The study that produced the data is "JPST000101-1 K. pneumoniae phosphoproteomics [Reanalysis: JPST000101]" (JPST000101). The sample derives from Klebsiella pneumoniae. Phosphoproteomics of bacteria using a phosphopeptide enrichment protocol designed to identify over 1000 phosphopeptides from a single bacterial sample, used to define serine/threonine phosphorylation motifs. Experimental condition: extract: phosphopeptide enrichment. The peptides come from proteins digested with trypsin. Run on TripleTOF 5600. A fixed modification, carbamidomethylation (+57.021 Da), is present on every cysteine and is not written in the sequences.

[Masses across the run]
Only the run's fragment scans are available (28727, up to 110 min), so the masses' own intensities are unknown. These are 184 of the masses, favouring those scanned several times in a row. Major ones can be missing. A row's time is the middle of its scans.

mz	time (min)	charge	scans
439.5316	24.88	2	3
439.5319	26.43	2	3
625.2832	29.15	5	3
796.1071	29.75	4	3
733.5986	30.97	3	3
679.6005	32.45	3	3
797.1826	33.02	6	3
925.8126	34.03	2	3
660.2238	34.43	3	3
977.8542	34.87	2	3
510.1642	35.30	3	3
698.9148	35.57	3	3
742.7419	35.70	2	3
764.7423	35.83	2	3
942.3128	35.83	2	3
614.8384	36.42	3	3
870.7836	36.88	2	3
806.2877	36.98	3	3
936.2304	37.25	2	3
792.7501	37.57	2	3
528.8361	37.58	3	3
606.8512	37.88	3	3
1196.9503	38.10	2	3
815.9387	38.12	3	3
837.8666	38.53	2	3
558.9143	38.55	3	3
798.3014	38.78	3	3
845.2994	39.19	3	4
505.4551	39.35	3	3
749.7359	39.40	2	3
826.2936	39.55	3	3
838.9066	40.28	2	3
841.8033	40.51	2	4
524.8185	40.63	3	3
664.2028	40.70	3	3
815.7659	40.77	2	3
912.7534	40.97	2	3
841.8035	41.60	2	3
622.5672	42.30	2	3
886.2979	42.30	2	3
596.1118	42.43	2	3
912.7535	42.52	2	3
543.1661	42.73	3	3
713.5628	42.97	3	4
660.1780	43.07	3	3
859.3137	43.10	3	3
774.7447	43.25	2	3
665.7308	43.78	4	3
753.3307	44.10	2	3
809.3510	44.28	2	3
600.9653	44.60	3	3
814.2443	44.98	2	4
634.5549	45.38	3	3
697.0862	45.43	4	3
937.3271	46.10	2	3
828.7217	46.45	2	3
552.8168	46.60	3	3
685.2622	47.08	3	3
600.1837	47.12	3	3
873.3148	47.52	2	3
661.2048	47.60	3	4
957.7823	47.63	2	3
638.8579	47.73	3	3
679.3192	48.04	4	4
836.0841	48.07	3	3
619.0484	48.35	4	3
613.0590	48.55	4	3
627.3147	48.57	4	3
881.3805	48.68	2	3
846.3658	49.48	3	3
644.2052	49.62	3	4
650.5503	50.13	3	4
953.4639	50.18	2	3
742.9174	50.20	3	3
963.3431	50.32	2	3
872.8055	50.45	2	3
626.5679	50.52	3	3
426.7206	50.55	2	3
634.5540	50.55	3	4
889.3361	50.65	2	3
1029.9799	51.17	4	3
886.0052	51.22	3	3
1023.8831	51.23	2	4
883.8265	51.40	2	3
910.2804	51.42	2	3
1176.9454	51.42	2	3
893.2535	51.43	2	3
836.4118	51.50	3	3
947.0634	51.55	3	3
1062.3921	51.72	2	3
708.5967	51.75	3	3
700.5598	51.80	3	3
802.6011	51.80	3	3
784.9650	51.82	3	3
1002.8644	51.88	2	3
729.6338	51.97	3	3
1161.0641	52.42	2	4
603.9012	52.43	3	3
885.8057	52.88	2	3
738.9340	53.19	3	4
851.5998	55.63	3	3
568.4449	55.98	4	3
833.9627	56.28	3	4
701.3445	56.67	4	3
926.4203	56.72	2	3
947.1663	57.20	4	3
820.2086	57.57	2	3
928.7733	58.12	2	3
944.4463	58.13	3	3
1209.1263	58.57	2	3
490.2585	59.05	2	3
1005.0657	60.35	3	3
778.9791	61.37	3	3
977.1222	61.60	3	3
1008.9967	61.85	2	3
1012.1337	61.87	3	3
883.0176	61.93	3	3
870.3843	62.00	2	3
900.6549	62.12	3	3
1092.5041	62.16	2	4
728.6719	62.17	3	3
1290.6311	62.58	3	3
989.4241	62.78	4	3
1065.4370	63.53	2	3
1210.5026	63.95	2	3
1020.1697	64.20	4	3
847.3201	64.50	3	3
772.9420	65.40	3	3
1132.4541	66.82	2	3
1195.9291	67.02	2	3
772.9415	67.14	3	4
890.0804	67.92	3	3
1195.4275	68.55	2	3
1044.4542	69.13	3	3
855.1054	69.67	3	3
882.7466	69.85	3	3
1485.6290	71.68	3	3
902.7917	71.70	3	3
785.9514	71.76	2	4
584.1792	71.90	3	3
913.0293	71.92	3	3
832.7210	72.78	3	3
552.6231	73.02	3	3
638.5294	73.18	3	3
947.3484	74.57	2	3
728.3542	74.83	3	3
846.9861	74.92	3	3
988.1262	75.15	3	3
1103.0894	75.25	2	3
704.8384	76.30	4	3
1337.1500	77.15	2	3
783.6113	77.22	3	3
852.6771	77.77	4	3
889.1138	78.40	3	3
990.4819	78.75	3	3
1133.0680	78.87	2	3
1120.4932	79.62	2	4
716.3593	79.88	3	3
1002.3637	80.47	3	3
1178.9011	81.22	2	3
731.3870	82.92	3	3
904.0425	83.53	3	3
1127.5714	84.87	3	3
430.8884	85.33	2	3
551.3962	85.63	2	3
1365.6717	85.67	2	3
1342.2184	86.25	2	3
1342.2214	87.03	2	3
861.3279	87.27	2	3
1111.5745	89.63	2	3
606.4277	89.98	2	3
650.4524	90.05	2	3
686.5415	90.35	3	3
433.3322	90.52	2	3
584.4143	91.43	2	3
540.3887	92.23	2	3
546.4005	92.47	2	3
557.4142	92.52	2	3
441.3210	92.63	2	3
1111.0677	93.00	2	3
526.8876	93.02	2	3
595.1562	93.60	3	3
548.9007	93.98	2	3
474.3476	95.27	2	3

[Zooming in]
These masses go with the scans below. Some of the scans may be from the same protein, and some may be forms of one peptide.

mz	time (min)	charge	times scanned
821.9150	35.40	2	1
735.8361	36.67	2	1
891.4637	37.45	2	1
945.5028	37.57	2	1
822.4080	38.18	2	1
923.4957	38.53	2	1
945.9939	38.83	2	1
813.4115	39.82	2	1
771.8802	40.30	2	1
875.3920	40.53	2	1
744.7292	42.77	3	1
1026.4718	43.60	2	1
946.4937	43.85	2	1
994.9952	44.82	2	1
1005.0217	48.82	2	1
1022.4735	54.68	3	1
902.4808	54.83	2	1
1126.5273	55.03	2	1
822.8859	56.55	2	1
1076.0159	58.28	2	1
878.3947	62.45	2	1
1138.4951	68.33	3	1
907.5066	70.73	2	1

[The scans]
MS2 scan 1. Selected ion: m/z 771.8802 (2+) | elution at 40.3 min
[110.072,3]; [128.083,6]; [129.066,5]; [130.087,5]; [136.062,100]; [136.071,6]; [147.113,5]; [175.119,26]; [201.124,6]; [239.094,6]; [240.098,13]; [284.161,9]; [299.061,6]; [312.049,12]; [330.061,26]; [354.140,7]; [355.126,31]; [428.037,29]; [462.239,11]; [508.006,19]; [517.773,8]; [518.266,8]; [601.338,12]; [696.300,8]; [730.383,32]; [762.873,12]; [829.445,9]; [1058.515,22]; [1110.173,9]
Annotated peaks:
| m/z | ion |
|---|---|
| 175.119 | y1 |
| 601.338 | y5 |
| 730.383 | y6 |
| 829.445 | y7 |
| 1058.515 | y9 |
| 240.098 | b2-NH3 |
| 354.140 | b3-H2O |
| 355.126 | b3-NH3 |
| 696.300 | b6-H2O |
| 762.873 | precursor-H2O^2 |
ID: QQDLNDVEQANLR
Assignment confidence: 0.90

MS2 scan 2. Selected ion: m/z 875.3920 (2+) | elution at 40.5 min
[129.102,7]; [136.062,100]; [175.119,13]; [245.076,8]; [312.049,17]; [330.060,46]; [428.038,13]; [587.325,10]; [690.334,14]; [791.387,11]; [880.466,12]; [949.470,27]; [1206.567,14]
Annotated peaks:
| m/z | ion |
|---|---|
| 175.119 | y1 |
| 690.334 | y6 |
| 791.387 | y7 |
| 949.470 | y9 |
| 1206.567 | y11 |
| 245.076 | b2 |
ID: EDIDAEQSATGELSER
Assignment confidence: 0.90

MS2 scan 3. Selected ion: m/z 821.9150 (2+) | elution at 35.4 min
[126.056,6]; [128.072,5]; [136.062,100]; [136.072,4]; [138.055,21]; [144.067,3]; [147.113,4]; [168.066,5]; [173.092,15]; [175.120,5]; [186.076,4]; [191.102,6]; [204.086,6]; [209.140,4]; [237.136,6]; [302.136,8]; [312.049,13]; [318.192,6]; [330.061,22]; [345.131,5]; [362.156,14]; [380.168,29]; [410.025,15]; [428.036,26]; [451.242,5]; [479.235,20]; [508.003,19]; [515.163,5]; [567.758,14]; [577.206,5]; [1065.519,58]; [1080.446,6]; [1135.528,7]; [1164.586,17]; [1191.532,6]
Annotated peaks:
| m/z | ion |
|---|---|
| 175.120 | y1 |
| 1065.519 | y9 |
| 1164.586 | y10 |
| 380.168 | b3 |
| 479.235 | b4 |
| 362.156 | b3-H2O |
| 451.242 | a4 |
ID: NQHVVPHNGEWAVR
Assignment confidence: 0.90

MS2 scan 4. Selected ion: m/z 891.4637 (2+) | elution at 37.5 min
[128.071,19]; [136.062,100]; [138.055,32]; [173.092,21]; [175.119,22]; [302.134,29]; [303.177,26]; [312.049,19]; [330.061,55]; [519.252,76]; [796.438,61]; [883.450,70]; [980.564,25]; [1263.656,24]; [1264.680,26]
Annotated peaks:
| m/z | ion |
|---|---|
| 175.119 | y1 |
| 303.177 | y3 |
| 519.252 | y5 |
| 796.438 | b7 |
| 980.564 | b9 |
| 1263.656 | b12 |
ID: RVLQSPDAIPADSEAGR
Assignment confidence: 0.90

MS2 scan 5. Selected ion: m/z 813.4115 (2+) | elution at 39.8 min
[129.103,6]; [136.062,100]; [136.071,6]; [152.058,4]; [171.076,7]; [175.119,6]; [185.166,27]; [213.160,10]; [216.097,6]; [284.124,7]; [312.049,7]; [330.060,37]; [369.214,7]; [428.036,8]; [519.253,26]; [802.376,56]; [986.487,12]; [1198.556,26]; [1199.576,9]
Annotated peaks:
| m/z | ion |
|---|---|
| 175.119 | y1 |
| 519.253 | y5 |
| 802.376 | y8 |
| 986.487 | y10 |
| 1198.556 | y12 |
| 213.160 | b2 |
| 185.166 | a2 |
| 216.097 | int QS |
| 284.124 | int PDA |
ID: VLQSPDAIPADSEAGR
Assignment confidence: 0.90

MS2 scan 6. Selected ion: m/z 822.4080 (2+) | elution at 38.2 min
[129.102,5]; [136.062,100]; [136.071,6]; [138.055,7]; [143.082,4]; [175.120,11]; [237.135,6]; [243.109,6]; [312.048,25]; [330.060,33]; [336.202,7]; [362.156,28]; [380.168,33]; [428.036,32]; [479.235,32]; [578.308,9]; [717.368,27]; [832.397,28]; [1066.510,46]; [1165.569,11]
Compared with scan 3, this peptide measures about 0.99 Da heavier. Shared peaks include scan 3's b3, b4 and y1. Moved by the same mass: that scan's y9 to 1066.510, y10 to 1165.569.
Annotated peaks:
| m/z | ion |
|---|---|
| 175.120 | y1 |
| 717.368 | y6 |
| 832.397 | y7 |
| 1066.510 | y9 |
| 1165.569 | y10 |
| 243.109 | b2 |
| 380.168 | b3 |
| 479.235 | b4 |
| 578.308 | b5 |
| 362.156 | b3-H2O |
| 237.135 | int HV |
| 336.202 | int HVV |
ID: NQHVVPHN[Deamidated]GEWAVR
Assignment confidence: 0.99

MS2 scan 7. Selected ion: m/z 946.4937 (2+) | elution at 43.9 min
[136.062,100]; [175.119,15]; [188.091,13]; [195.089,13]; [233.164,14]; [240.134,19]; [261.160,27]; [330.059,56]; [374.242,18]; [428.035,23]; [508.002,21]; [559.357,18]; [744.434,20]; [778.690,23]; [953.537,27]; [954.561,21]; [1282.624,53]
Annotated peaks:
| m/z | ion |
|---|---|
| 175.119 | y1 |
| 744.434 | y7 |
| 1282.624 | y12 |
| 261.160 | b2 |
| 374.242 | b3 |
| 233.164 | a2 |
ID: IFIVHGHDNDALQSVAR
Assignment confidence: 0.90

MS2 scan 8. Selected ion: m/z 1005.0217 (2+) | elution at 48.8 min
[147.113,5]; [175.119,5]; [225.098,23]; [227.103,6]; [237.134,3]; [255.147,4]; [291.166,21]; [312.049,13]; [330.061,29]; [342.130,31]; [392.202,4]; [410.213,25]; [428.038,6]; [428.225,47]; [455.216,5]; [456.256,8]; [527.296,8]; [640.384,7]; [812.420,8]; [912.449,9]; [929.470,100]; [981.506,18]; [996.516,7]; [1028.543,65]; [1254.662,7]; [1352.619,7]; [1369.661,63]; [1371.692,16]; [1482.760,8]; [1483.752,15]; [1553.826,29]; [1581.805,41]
Annotated peaks:
| m/z | ion |
|---|---|
| 147.113 | y1 |
| 291.166 | y3 |
| 428.225 | y4 |
| 527.296 | y5 |
| 640.384 | y6 |
| 981.506 | y9 |
| 456.256 | b4 |
| 929.470 | b9 |
| 1028.543 | b10 |
| 1369.661 | b13 |
| 1482.760 | b14 |
| 1581.805 | b15 |
| 410.213 | y4-H2O |
| 912.449 | b9-NH3 |
| 1352.619 | b13-NH3 |
| 1553.826 | a15 |
| 996.516 | precursor-NH3^2 |
| 225.098 | int HS |
| 227.103 | int PE |
| 237.134 | int VH |
| 342.130 | int PED |
| 455.216 | int PEDI |
| 1483.752 | b14 isotope |
ID: RGIEGTSLDVPEDIVHSGK
Assignment confidence: 0.90

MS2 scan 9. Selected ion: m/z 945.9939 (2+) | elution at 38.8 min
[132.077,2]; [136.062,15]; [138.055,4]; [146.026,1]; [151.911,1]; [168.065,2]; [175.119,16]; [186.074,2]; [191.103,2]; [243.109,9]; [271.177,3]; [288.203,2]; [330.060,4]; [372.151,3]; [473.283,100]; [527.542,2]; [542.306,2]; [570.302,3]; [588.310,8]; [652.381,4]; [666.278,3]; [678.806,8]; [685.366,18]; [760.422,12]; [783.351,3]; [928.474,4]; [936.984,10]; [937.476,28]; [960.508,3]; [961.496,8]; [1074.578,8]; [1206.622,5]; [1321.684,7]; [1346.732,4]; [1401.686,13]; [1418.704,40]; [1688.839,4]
Annotated peaks:
| m/z | ion |
|---|---|
| 175.119 | y1 |
| 288.203 | y2 |
| 473.283 | y4 |
| 588.310 | y5 |
| 685.366 | y6 |
| 652.381 | y11^2 |
| 760.422 | y13^2 |
| 243.109 | b2 |
| 372.151 | b3 |
| 1206.622 | b10 |
| 1418.704 | b12 |
| 271.177 | y2-NH3 |
| 961.496 | y8-NH3 |
| 1074.578 | y9-NH3 |
| 783.351 | b7-NH3 |
| 1401.686 | b12-NH3 |
| 936.984 | precursor-H2O^2 |
| 937.476 | precursor-NH3^2 |
ID: NQESELVIHRPN[Deamidated]GQIR
Assignment confidence: 0.99

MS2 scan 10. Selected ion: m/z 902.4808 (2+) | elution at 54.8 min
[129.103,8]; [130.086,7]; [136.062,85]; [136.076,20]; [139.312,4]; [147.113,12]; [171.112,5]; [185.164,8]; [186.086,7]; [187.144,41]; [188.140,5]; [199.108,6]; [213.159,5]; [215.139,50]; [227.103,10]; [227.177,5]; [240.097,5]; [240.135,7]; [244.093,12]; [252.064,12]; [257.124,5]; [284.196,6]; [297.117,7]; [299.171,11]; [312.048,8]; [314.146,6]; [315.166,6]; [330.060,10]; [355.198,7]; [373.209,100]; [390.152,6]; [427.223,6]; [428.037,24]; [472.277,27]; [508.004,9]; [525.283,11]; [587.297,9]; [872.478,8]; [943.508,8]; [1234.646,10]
Annotated peaks:
| m/z | ion |
|---|---|
| 147.113 | y1 |
| 373.209 | y3 |
| 472.277 | y4 |
| 872.478 | y8 |
| 943.508 | y9 |
| 215.139 | b2 |
| 129.103 | y1-H2O |
| 130.086 | y1-NH3 |
| 355.198 | y3-H2O |
| 187.144 | a2 |
| 171.112 | int LG |
| 186.086 | int GQ |
| 199.108 | int PE-CO |
| 227.103 | int PE |
| 227.177 | int LL |
| 257.124 | int QQ |
| 284.196 | int LLG |
| 299.171 | int LGQ |
| 314.146 | int GQQ |
| 136.076 | imm. Y |
ID: TLLGQQGYATLADVPEK
Assignment confidence: 0.90

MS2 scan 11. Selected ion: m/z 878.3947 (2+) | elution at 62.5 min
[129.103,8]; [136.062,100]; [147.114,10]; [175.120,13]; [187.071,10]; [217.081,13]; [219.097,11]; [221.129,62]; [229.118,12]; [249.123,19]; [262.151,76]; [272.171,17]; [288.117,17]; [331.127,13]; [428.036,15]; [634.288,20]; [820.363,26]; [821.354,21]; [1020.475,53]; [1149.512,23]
Annotated peaks:
| m/z | ion |
|---|---|
| 175.120 | y1 |
| 262.151 | y2 |
| 634.288 | y5 |
| 820.363 | y7 |
| 1020.475 | y9 |
| 1149.512 | y10 |
| 249.123 | b2 |
| 221.129 | a2 |
| 187.071 | int DA |
| 217.081 | int TD |
| 288.117 | int TDA |
ID: TFTDAAESIGEAWDSR
Assignment confidence: 0.90

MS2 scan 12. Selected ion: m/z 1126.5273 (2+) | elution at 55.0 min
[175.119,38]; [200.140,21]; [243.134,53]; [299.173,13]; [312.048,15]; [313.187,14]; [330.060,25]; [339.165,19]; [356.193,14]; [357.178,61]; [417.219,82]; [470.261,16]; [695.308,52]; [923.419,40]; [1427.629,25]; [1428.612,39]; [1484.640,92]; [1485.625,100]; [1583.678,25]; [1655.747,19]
Annotated peaks:
| m/z | ion |
|---|---|
| 175.119 | y1 |
| 417.219 | y3 |
| 695.308 | y5 |
| 923.419 | y7 |
| 1427.629 | y11 |
| 1484.640 | y12 |
| 1583.678 | y13 |
| 243.134 | b2 |
| 357.178 | b3 |
| 470.261 | b4 |
| 339.165 | b3-H2O |
| 299.173 | int QAV |
| 313.187 | int LQA |
| 356.193 | int NLQ |
ID: LENLQAVGPEYDLDYDQNR
Assignment confidence: 0.99

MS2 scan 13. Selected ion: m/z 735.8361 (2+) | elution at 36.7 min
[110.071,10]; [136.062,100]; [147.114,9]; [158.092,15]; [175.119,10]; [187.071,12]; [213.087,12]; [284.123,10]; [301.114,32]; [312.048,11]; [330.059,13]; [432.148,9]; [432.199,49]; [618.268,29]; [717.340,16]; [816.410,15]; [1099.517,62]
Annotated peaks:
| m/z | ion |
|---|---|
| 175.119 | y1 |
| 432.199 | y3 |
| 618.268 | y5 |
| 717.340 | y6 |
| 816.410 | y7 |
| 1099.517 | y10 |
| 187.071 | b2 |
| 301.114 | b3 |
| 158.092 | y1-NH3 |
| 284.123 | int PAD |
ID: ADNAPADVVADCPR
Assignment confidence: 0.99

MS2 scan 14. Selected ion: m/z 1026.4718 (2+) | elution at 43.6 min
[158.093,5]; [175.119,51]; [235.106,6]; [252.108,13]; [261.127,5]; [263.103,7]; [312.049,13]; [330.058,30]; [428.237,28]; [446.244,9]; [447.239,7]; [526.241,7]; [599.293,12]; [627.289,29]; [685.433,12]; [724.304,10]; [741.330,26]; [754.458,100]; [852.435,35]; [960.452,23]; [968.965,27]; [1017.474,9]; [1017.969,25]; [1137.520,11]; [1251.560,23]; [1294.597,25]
Annotated peaks:
| m/z | ion |
|---|---|
| 175.119 | y1 |
| 446.244 | y3 |
| 968.965 | y16^2 |
| 263.103 | b2 |
| 627.289 | b5 |
| 741.330 | b6 |
| 158.093 | y1-NH3 |
| 428.237 | y3-H2O |
| 1294.597 | y11-NH3 |
| 960.452 | y16-NH3^2 |
| 724.304 | b6-NH3 |
| 235.106 | a2 |
| 599.293 | a5 |
| 1017.474 | precursor-H2O^2 |
| 1017.969 | precursor-NH3^2 |
| 252.108 | int NH |
ID: DFLNHNPNNPAWADRDR
Assignment confidence: 0.90

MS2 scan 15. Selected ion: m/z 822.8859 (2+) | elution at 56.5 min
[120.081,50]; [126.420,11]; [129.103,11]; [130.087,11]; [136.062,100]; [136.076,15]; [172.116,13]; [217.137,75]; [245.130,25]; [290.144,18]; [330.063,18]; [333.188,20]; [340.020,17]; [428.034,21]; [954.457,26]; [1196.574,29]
Annotated peaks:
| m/z | ion |
|---|---|
| 333.188 | y3 |
| 954.457 | y8 |
| 1196.574 | y10 |
| 245.130 | b2 |
| 217.137 | a2 |
| 120.081 | imm. F |
| 136.076 | imm. Y |
ID: MLGFNQDEYLTSAR
Assignment confidence: 0.90

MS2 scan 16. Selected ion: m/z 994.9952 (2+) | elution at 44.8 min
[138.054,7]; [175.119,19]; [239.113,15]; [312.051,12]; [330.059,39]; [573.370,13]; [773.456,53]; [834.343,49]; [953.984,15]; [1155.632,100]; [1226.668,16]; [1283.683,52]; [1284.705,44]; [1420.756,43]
Annotated peaks:
| m/z | ion |
|---|---|
| 175.119 | y1 |
| 573.370 | y5 |
| 773.456 | y7 |
| 1155.632 | y11 |
| 1226.668 | y12 |
| 1283.683 | y13 |
| 1420.756 | y14 |
| 834.343 | b9 |
| 239.113 | int TH |
ID: AGTHDSHGAPLGDAEIALTR
Assignment confidence: 0.90

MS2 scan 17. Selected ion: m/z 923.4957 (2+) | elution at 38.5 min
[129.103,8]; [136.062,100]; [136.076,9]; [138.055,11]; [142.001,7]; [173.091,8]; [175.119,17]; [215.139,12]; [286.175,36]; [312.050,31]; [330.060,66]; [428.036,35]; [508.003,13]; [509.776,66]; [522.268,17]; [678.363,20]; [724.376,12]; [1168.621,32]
Annotated peaks:
| m/z | ion |
|---|---|
| 175.119 | y1 |
| 522.268 | y4 |
| 678.363 | y5 |
| 509.776 | y8^2 |
| 724.376 | y13^2 |
| 215.139 | b2 |
| 286.175 | b3 |
| 1168.621 | b12 |
| 136.076 | imm. Y |
ID: TIALVGASDKPDRPSYR
Assignment confidence: 0.90

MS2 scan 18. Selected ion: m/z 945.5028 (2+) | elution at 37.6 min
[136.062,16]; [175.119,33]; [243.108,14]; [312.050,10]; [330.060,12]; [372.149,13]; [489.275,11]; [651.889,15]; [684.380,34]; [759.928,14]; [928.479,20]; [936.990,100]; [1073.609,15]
Relative to scan 9, the neutral mass is about 0.98 Da lighter. Recurring here: scan 9's b2, b3 and y1. Moved by the same mass, divided by the ion's charge: scan 9's y6 to 684.380, y11^2 to 651.889, y13^2 to 759.928.
Annotated peaks:
| m/z | ion |
|---|---|
| 175.119 | y1 |
| 684.380 | y6 |
| 489.275 | y8^2 |
| 651.889 | y11^2 |
| 759.928 | y13^2 |
| 243.108 | b2 |
| 372.149 | b3 |
| 1073.609 | y9-NH3 |
| 936.990 | precursor-NH3^2 |
ID: NQESELVIHRPNGQIR
Assignment confidence: 0.90

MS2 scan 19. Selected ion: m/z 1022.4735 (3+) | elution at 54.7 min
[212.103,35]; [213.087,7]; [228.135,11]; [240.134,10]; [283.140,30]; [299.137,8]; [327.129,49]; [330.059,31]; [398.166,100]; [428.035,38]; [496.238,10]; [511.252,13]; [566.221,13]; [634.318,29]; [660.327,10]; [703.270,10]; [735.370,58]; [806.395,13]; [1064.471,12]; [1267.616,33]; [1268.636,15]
Annotated peaks:
| m/z | ion |
|---|---|
| 496.238 | y4 |
| 735.370 | y7 |
| 806.395 | y8 |
| 213.087 | b2 |
| 327.129 | b3 |
| 398.166 | b4 |
| 511.252 | b5 |
| 299.137 | a3 |
| 212.103 | int PN |
| 228.135 | int LN |
| 240.134 | int APA |
| 283.140 | int PNA |
| 566.221 | int PSDEH |
ID: DPNAIPSDEHHFTLNSPNSWAPAAYDAK
Assignment confidence: 0.90

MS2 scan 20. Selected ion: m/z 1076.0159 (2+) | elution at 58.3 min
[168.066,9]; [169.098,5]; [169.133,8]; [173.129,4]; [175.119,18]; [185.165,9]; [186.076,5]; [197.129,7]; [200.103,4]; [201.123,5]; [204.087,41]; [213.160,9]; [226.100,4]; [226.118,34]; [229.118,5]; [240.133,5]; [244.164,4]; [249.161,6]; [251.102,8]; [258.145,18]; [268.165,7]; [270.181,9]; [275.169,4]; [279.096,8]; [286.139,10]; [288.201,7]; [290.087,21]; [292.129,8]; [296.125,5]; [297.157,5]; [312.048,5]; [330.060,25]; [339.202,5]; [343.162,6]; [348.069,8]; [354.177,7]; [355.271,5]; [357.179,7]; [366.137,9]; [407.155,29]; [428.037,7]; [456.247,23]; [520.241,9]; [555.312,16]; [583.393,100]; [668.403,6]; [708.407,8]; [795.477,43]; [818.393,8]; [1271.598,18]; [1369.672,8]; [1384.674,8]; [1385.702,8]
Annotated peaks:
| m/z | ion |
|---|---|
| 175.119 | y1 |
| 288.201 | y2 |
| 583.393 | y5 |
| 795.477 | y7 |
| 1369.672 | y12 |
| 279.096 | b2 |
| 407.155 | b3 |
| 520.241 | b4 |
| 251.102 | a2 |
| 343.162 | int VEN |
ID: DYQLYVENESDPDPVVIR
Assignment confidence: 0.90

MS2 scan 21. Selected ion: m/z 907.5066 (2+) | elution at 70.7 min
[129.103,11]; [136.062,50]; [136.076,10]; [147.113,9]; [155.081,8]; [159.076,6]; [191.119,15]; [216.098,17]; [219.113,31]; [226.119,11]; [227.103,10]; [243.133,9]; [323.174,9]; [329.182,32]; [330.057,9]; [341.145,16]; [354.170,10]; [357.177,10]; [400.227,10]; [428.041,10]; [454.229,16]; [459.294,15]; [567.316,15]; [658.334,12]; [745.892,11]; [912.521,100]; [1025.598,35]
Annotated peaks:
| m/z | ion |
|---|---|
| 147.113 | y1 |
| 459.294 | y4 |
| 912.521 | y8 |
| 1025.598 | y9 |
| 219.113 | b2 |
| 129.103 | y1-H2O |
| 329.182 | y3-NH3 |
| 191.119 | a2 |
| 159.076 | int AS |
| 216.098 | int SQ |
| 227.103 | int PE |
| 243.133 | int LE |
| 341.145 | int PEN |
| 357.177 | int ENL |
| 454.229 | int LPEN |
| 567.316 | int PENLL |
ID: FASQLELLPENLLQAK
Assignment confidence: 0.45
Other possibilities: FASQIELLPENLLQAK - 0.45

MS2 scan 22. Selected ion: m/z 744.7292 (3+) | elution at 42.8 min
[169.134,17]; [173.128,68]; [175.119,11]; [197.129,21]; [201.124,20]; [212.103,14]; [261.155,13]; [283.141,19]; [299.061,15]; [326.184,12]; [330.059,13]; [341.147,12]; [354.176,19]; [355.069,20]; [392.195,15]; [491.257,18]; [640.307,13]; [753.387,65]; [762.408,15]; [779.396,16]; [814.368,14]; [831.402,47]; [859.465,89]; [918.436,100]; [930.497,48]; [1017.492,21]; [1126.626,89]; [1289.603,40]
Annotated peaks:
| m/z | ion |
|---|---|
| 175.119 | y1 |
| 491.257 | y5 |
| 762.408 | y8 |
| 859.465 | y9 |
| 930.497 | y10 |
| 1126.626 | y12 |
| 201.124 | b2 |
| 753.387 | b7 |
| 779.396 | b17^2 |
| 173.128 | a2 |
| 169.134 | int PV-CO |
| 197.129 | int PV |
| 212.103 | int PGG |
| 283.141 | int QPG |
| 354.176 | int PGGAA |
ID: ISHSSLQPGGAAPVAPSALSAGTR
Assignment confidence: 0.90

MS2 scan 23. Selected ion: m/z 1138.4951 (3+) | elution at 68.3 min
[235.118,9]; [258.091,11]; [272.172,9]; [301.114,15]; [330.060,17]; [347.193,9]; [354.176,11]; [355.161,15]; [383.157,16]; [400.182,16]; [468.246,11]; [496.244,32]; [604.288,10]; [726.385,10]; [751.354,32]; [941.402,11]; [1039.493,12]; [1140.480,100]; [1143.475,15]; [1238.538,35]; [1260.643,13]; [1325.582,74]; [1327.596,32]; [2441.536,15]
Annotated peaks:
| m/z | ion |
|---|---|
| 272.172 | y2 |
| 604.288 | y5 |
| 751.354 | y6 |
| 1238.538 | y10 |
| 1325.582 | y11 |
| 301.114 | b3 |
| 400.182 | b4 |
| 383.157 | b4-NH3 |
| 496.244 | b5-NH3 |
| 1039.493 | b9-H2O |
| 235.118 | int PH |
| 258.091 | int PC |
ID: QDGVIYFPHTTS[Phospho]CGTATAVSVPCMFSNMPR selected as M+2
Assignment confidence: 0.15
Other possibilities: QDGVIY[Phospho]FPHTTSCGTATAVSVPCMFSNMPR selected as M+2 - 0.15; QDGVIYFPHTTSCGTAT[Phospho]AVSVPCMFSNMPR selected as M+2 - 0.10; QDGVIYFPHTTSCGT[Phospho]ATAVSVPCMFSNMPR selected as M+2 - 0.05

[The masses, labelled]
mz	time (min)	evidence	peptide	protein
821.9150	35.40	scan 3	NQHVVPHNGEWAVR	DUF2188 domain-containing protein (A0A9Q7GC39)
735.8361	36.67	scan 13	ADNAPADVVADCPR	gcd
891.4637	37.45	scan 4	RVLQSPDAIPADSEAGR	ydgH
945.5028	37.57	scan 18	NQESELVIHRPNGQIR	DUF2188 domain-containing protein (A0A9Q7GC39)
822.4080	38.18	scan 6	NQHVVPHN[Deamidated]GEWAVR	DUF2188 domain-containing protein (A0A9Q7GC39)
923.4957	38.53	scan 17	TIALVGASDKPDRPSYR	CoA-binding protein (A0A927HNK4)
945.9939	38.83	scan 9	NQESELVIHRPN[Deamidated]GQIR	DUF2188 domain-containing protein (A0A9Q7GC39)
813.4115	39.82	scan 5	VLQSPDAIPADSEAGR	ydgH
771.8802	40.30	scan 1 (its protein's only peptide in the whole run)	QQDLNDVEQANLR	Metal-dependent carboxypeptidase (A0A483ZWM9) (rests on one peptide)
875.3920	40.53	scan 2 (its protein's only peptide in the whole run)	EDIDAEQSATGELSER	mraZ (rests on one peptide)
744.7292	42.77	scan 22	ISHSSLQPGGAAPVAPSALSAGTR	nemA
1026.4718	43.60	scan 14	DFLNHNPNNPAWADRDR	Transketolase (A0A2L1C0B8)
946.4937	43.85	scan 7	IFIVHGHDNDALQSVAR	Nucleotide-binding protein (A0A373DR95)
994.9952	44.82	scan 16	AGTHDSHGAPLGDAEIALTR	Transketolase (A0A2L1C0B8)
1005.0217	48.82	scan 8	RGIEGTSLDVPEDIVHSGK	KPN78578_03700
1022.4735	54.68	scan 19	DPNAIPSDEHHFTLNSPNSWAPAAYDAK	gcd
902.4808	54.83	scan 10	TLLGQQGYATLADVPEK	CoA-binding protein (A0A927HNK4)
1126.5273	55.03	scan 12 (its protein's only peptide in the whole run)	LENLQAVGPEYDLDYDQNR	wzzE (rests on one peptide)
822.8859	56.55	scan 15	MLGFNQDEYLTSAR	SIS domain-containing protein (A0A483FSH7)
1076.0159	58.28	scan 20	DYQLYVENESDPDPVVIR	Nucleotide-binding protein (A0A373DR95)
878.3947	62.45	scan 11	TFTDAAESIGEAWDSR	metG
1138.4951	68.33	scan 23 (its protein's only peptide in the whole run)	QDGVIYFPHTTS[Phospho]CGTATAVSVPCMFSNMPR selected as M+2 (only a guess)	eptA, if the peptide is right (rests on one peptide)
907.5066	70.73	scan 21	FASQLELLPENLLQAK (I or L uncertain)	SIS domain-containing protein (A0A483FSH7)

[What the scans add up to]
- Scans 3, 6, 9 and 18: 2 peptides of DUF2188 domain-containing protein (FME62_29315, A0A9Q7GC39). These scans cover residues 4-17 and 44-59 of its 73 residues.
- Scans 4 and 5: 2 peptides of Protein ydgH (ydgH, A0A2X3KKU5). These scans cover residues 180-196 of its 390 residues.
- Scans 7 and 20: 2 peptides of Nucleotide-binding protein (DW286_20670, A0A373DR95). These scans cover residues 131-148 and 154-170 of its 299 residues.
- Scans 10 and 17: 2 peptides of CoA-binding protein (IE987_11580, A0A927HNK4). These scans cover residues 15-31 and 54-70 of its 148 residues.
- Scans 13 and 19: 2 peptides of Glucose dehydrogenase (gcd, A0ABD7NSP9). These scans cover residues 275-288 and 385-412 of its 796 residues.
- Scans 14 and 16: 2 peptides of Transketolase (tktA_1, A0A2L1C0B8). These scans cover residues 47-63 and 259-278 of its 668 residues.
- Scans 15 and 21: 2 peptides of SIS domain-containing protein (ETE82_15245, A0A483FSH7). These scans cover residues 8-21 and 174-189 of its 343 residues.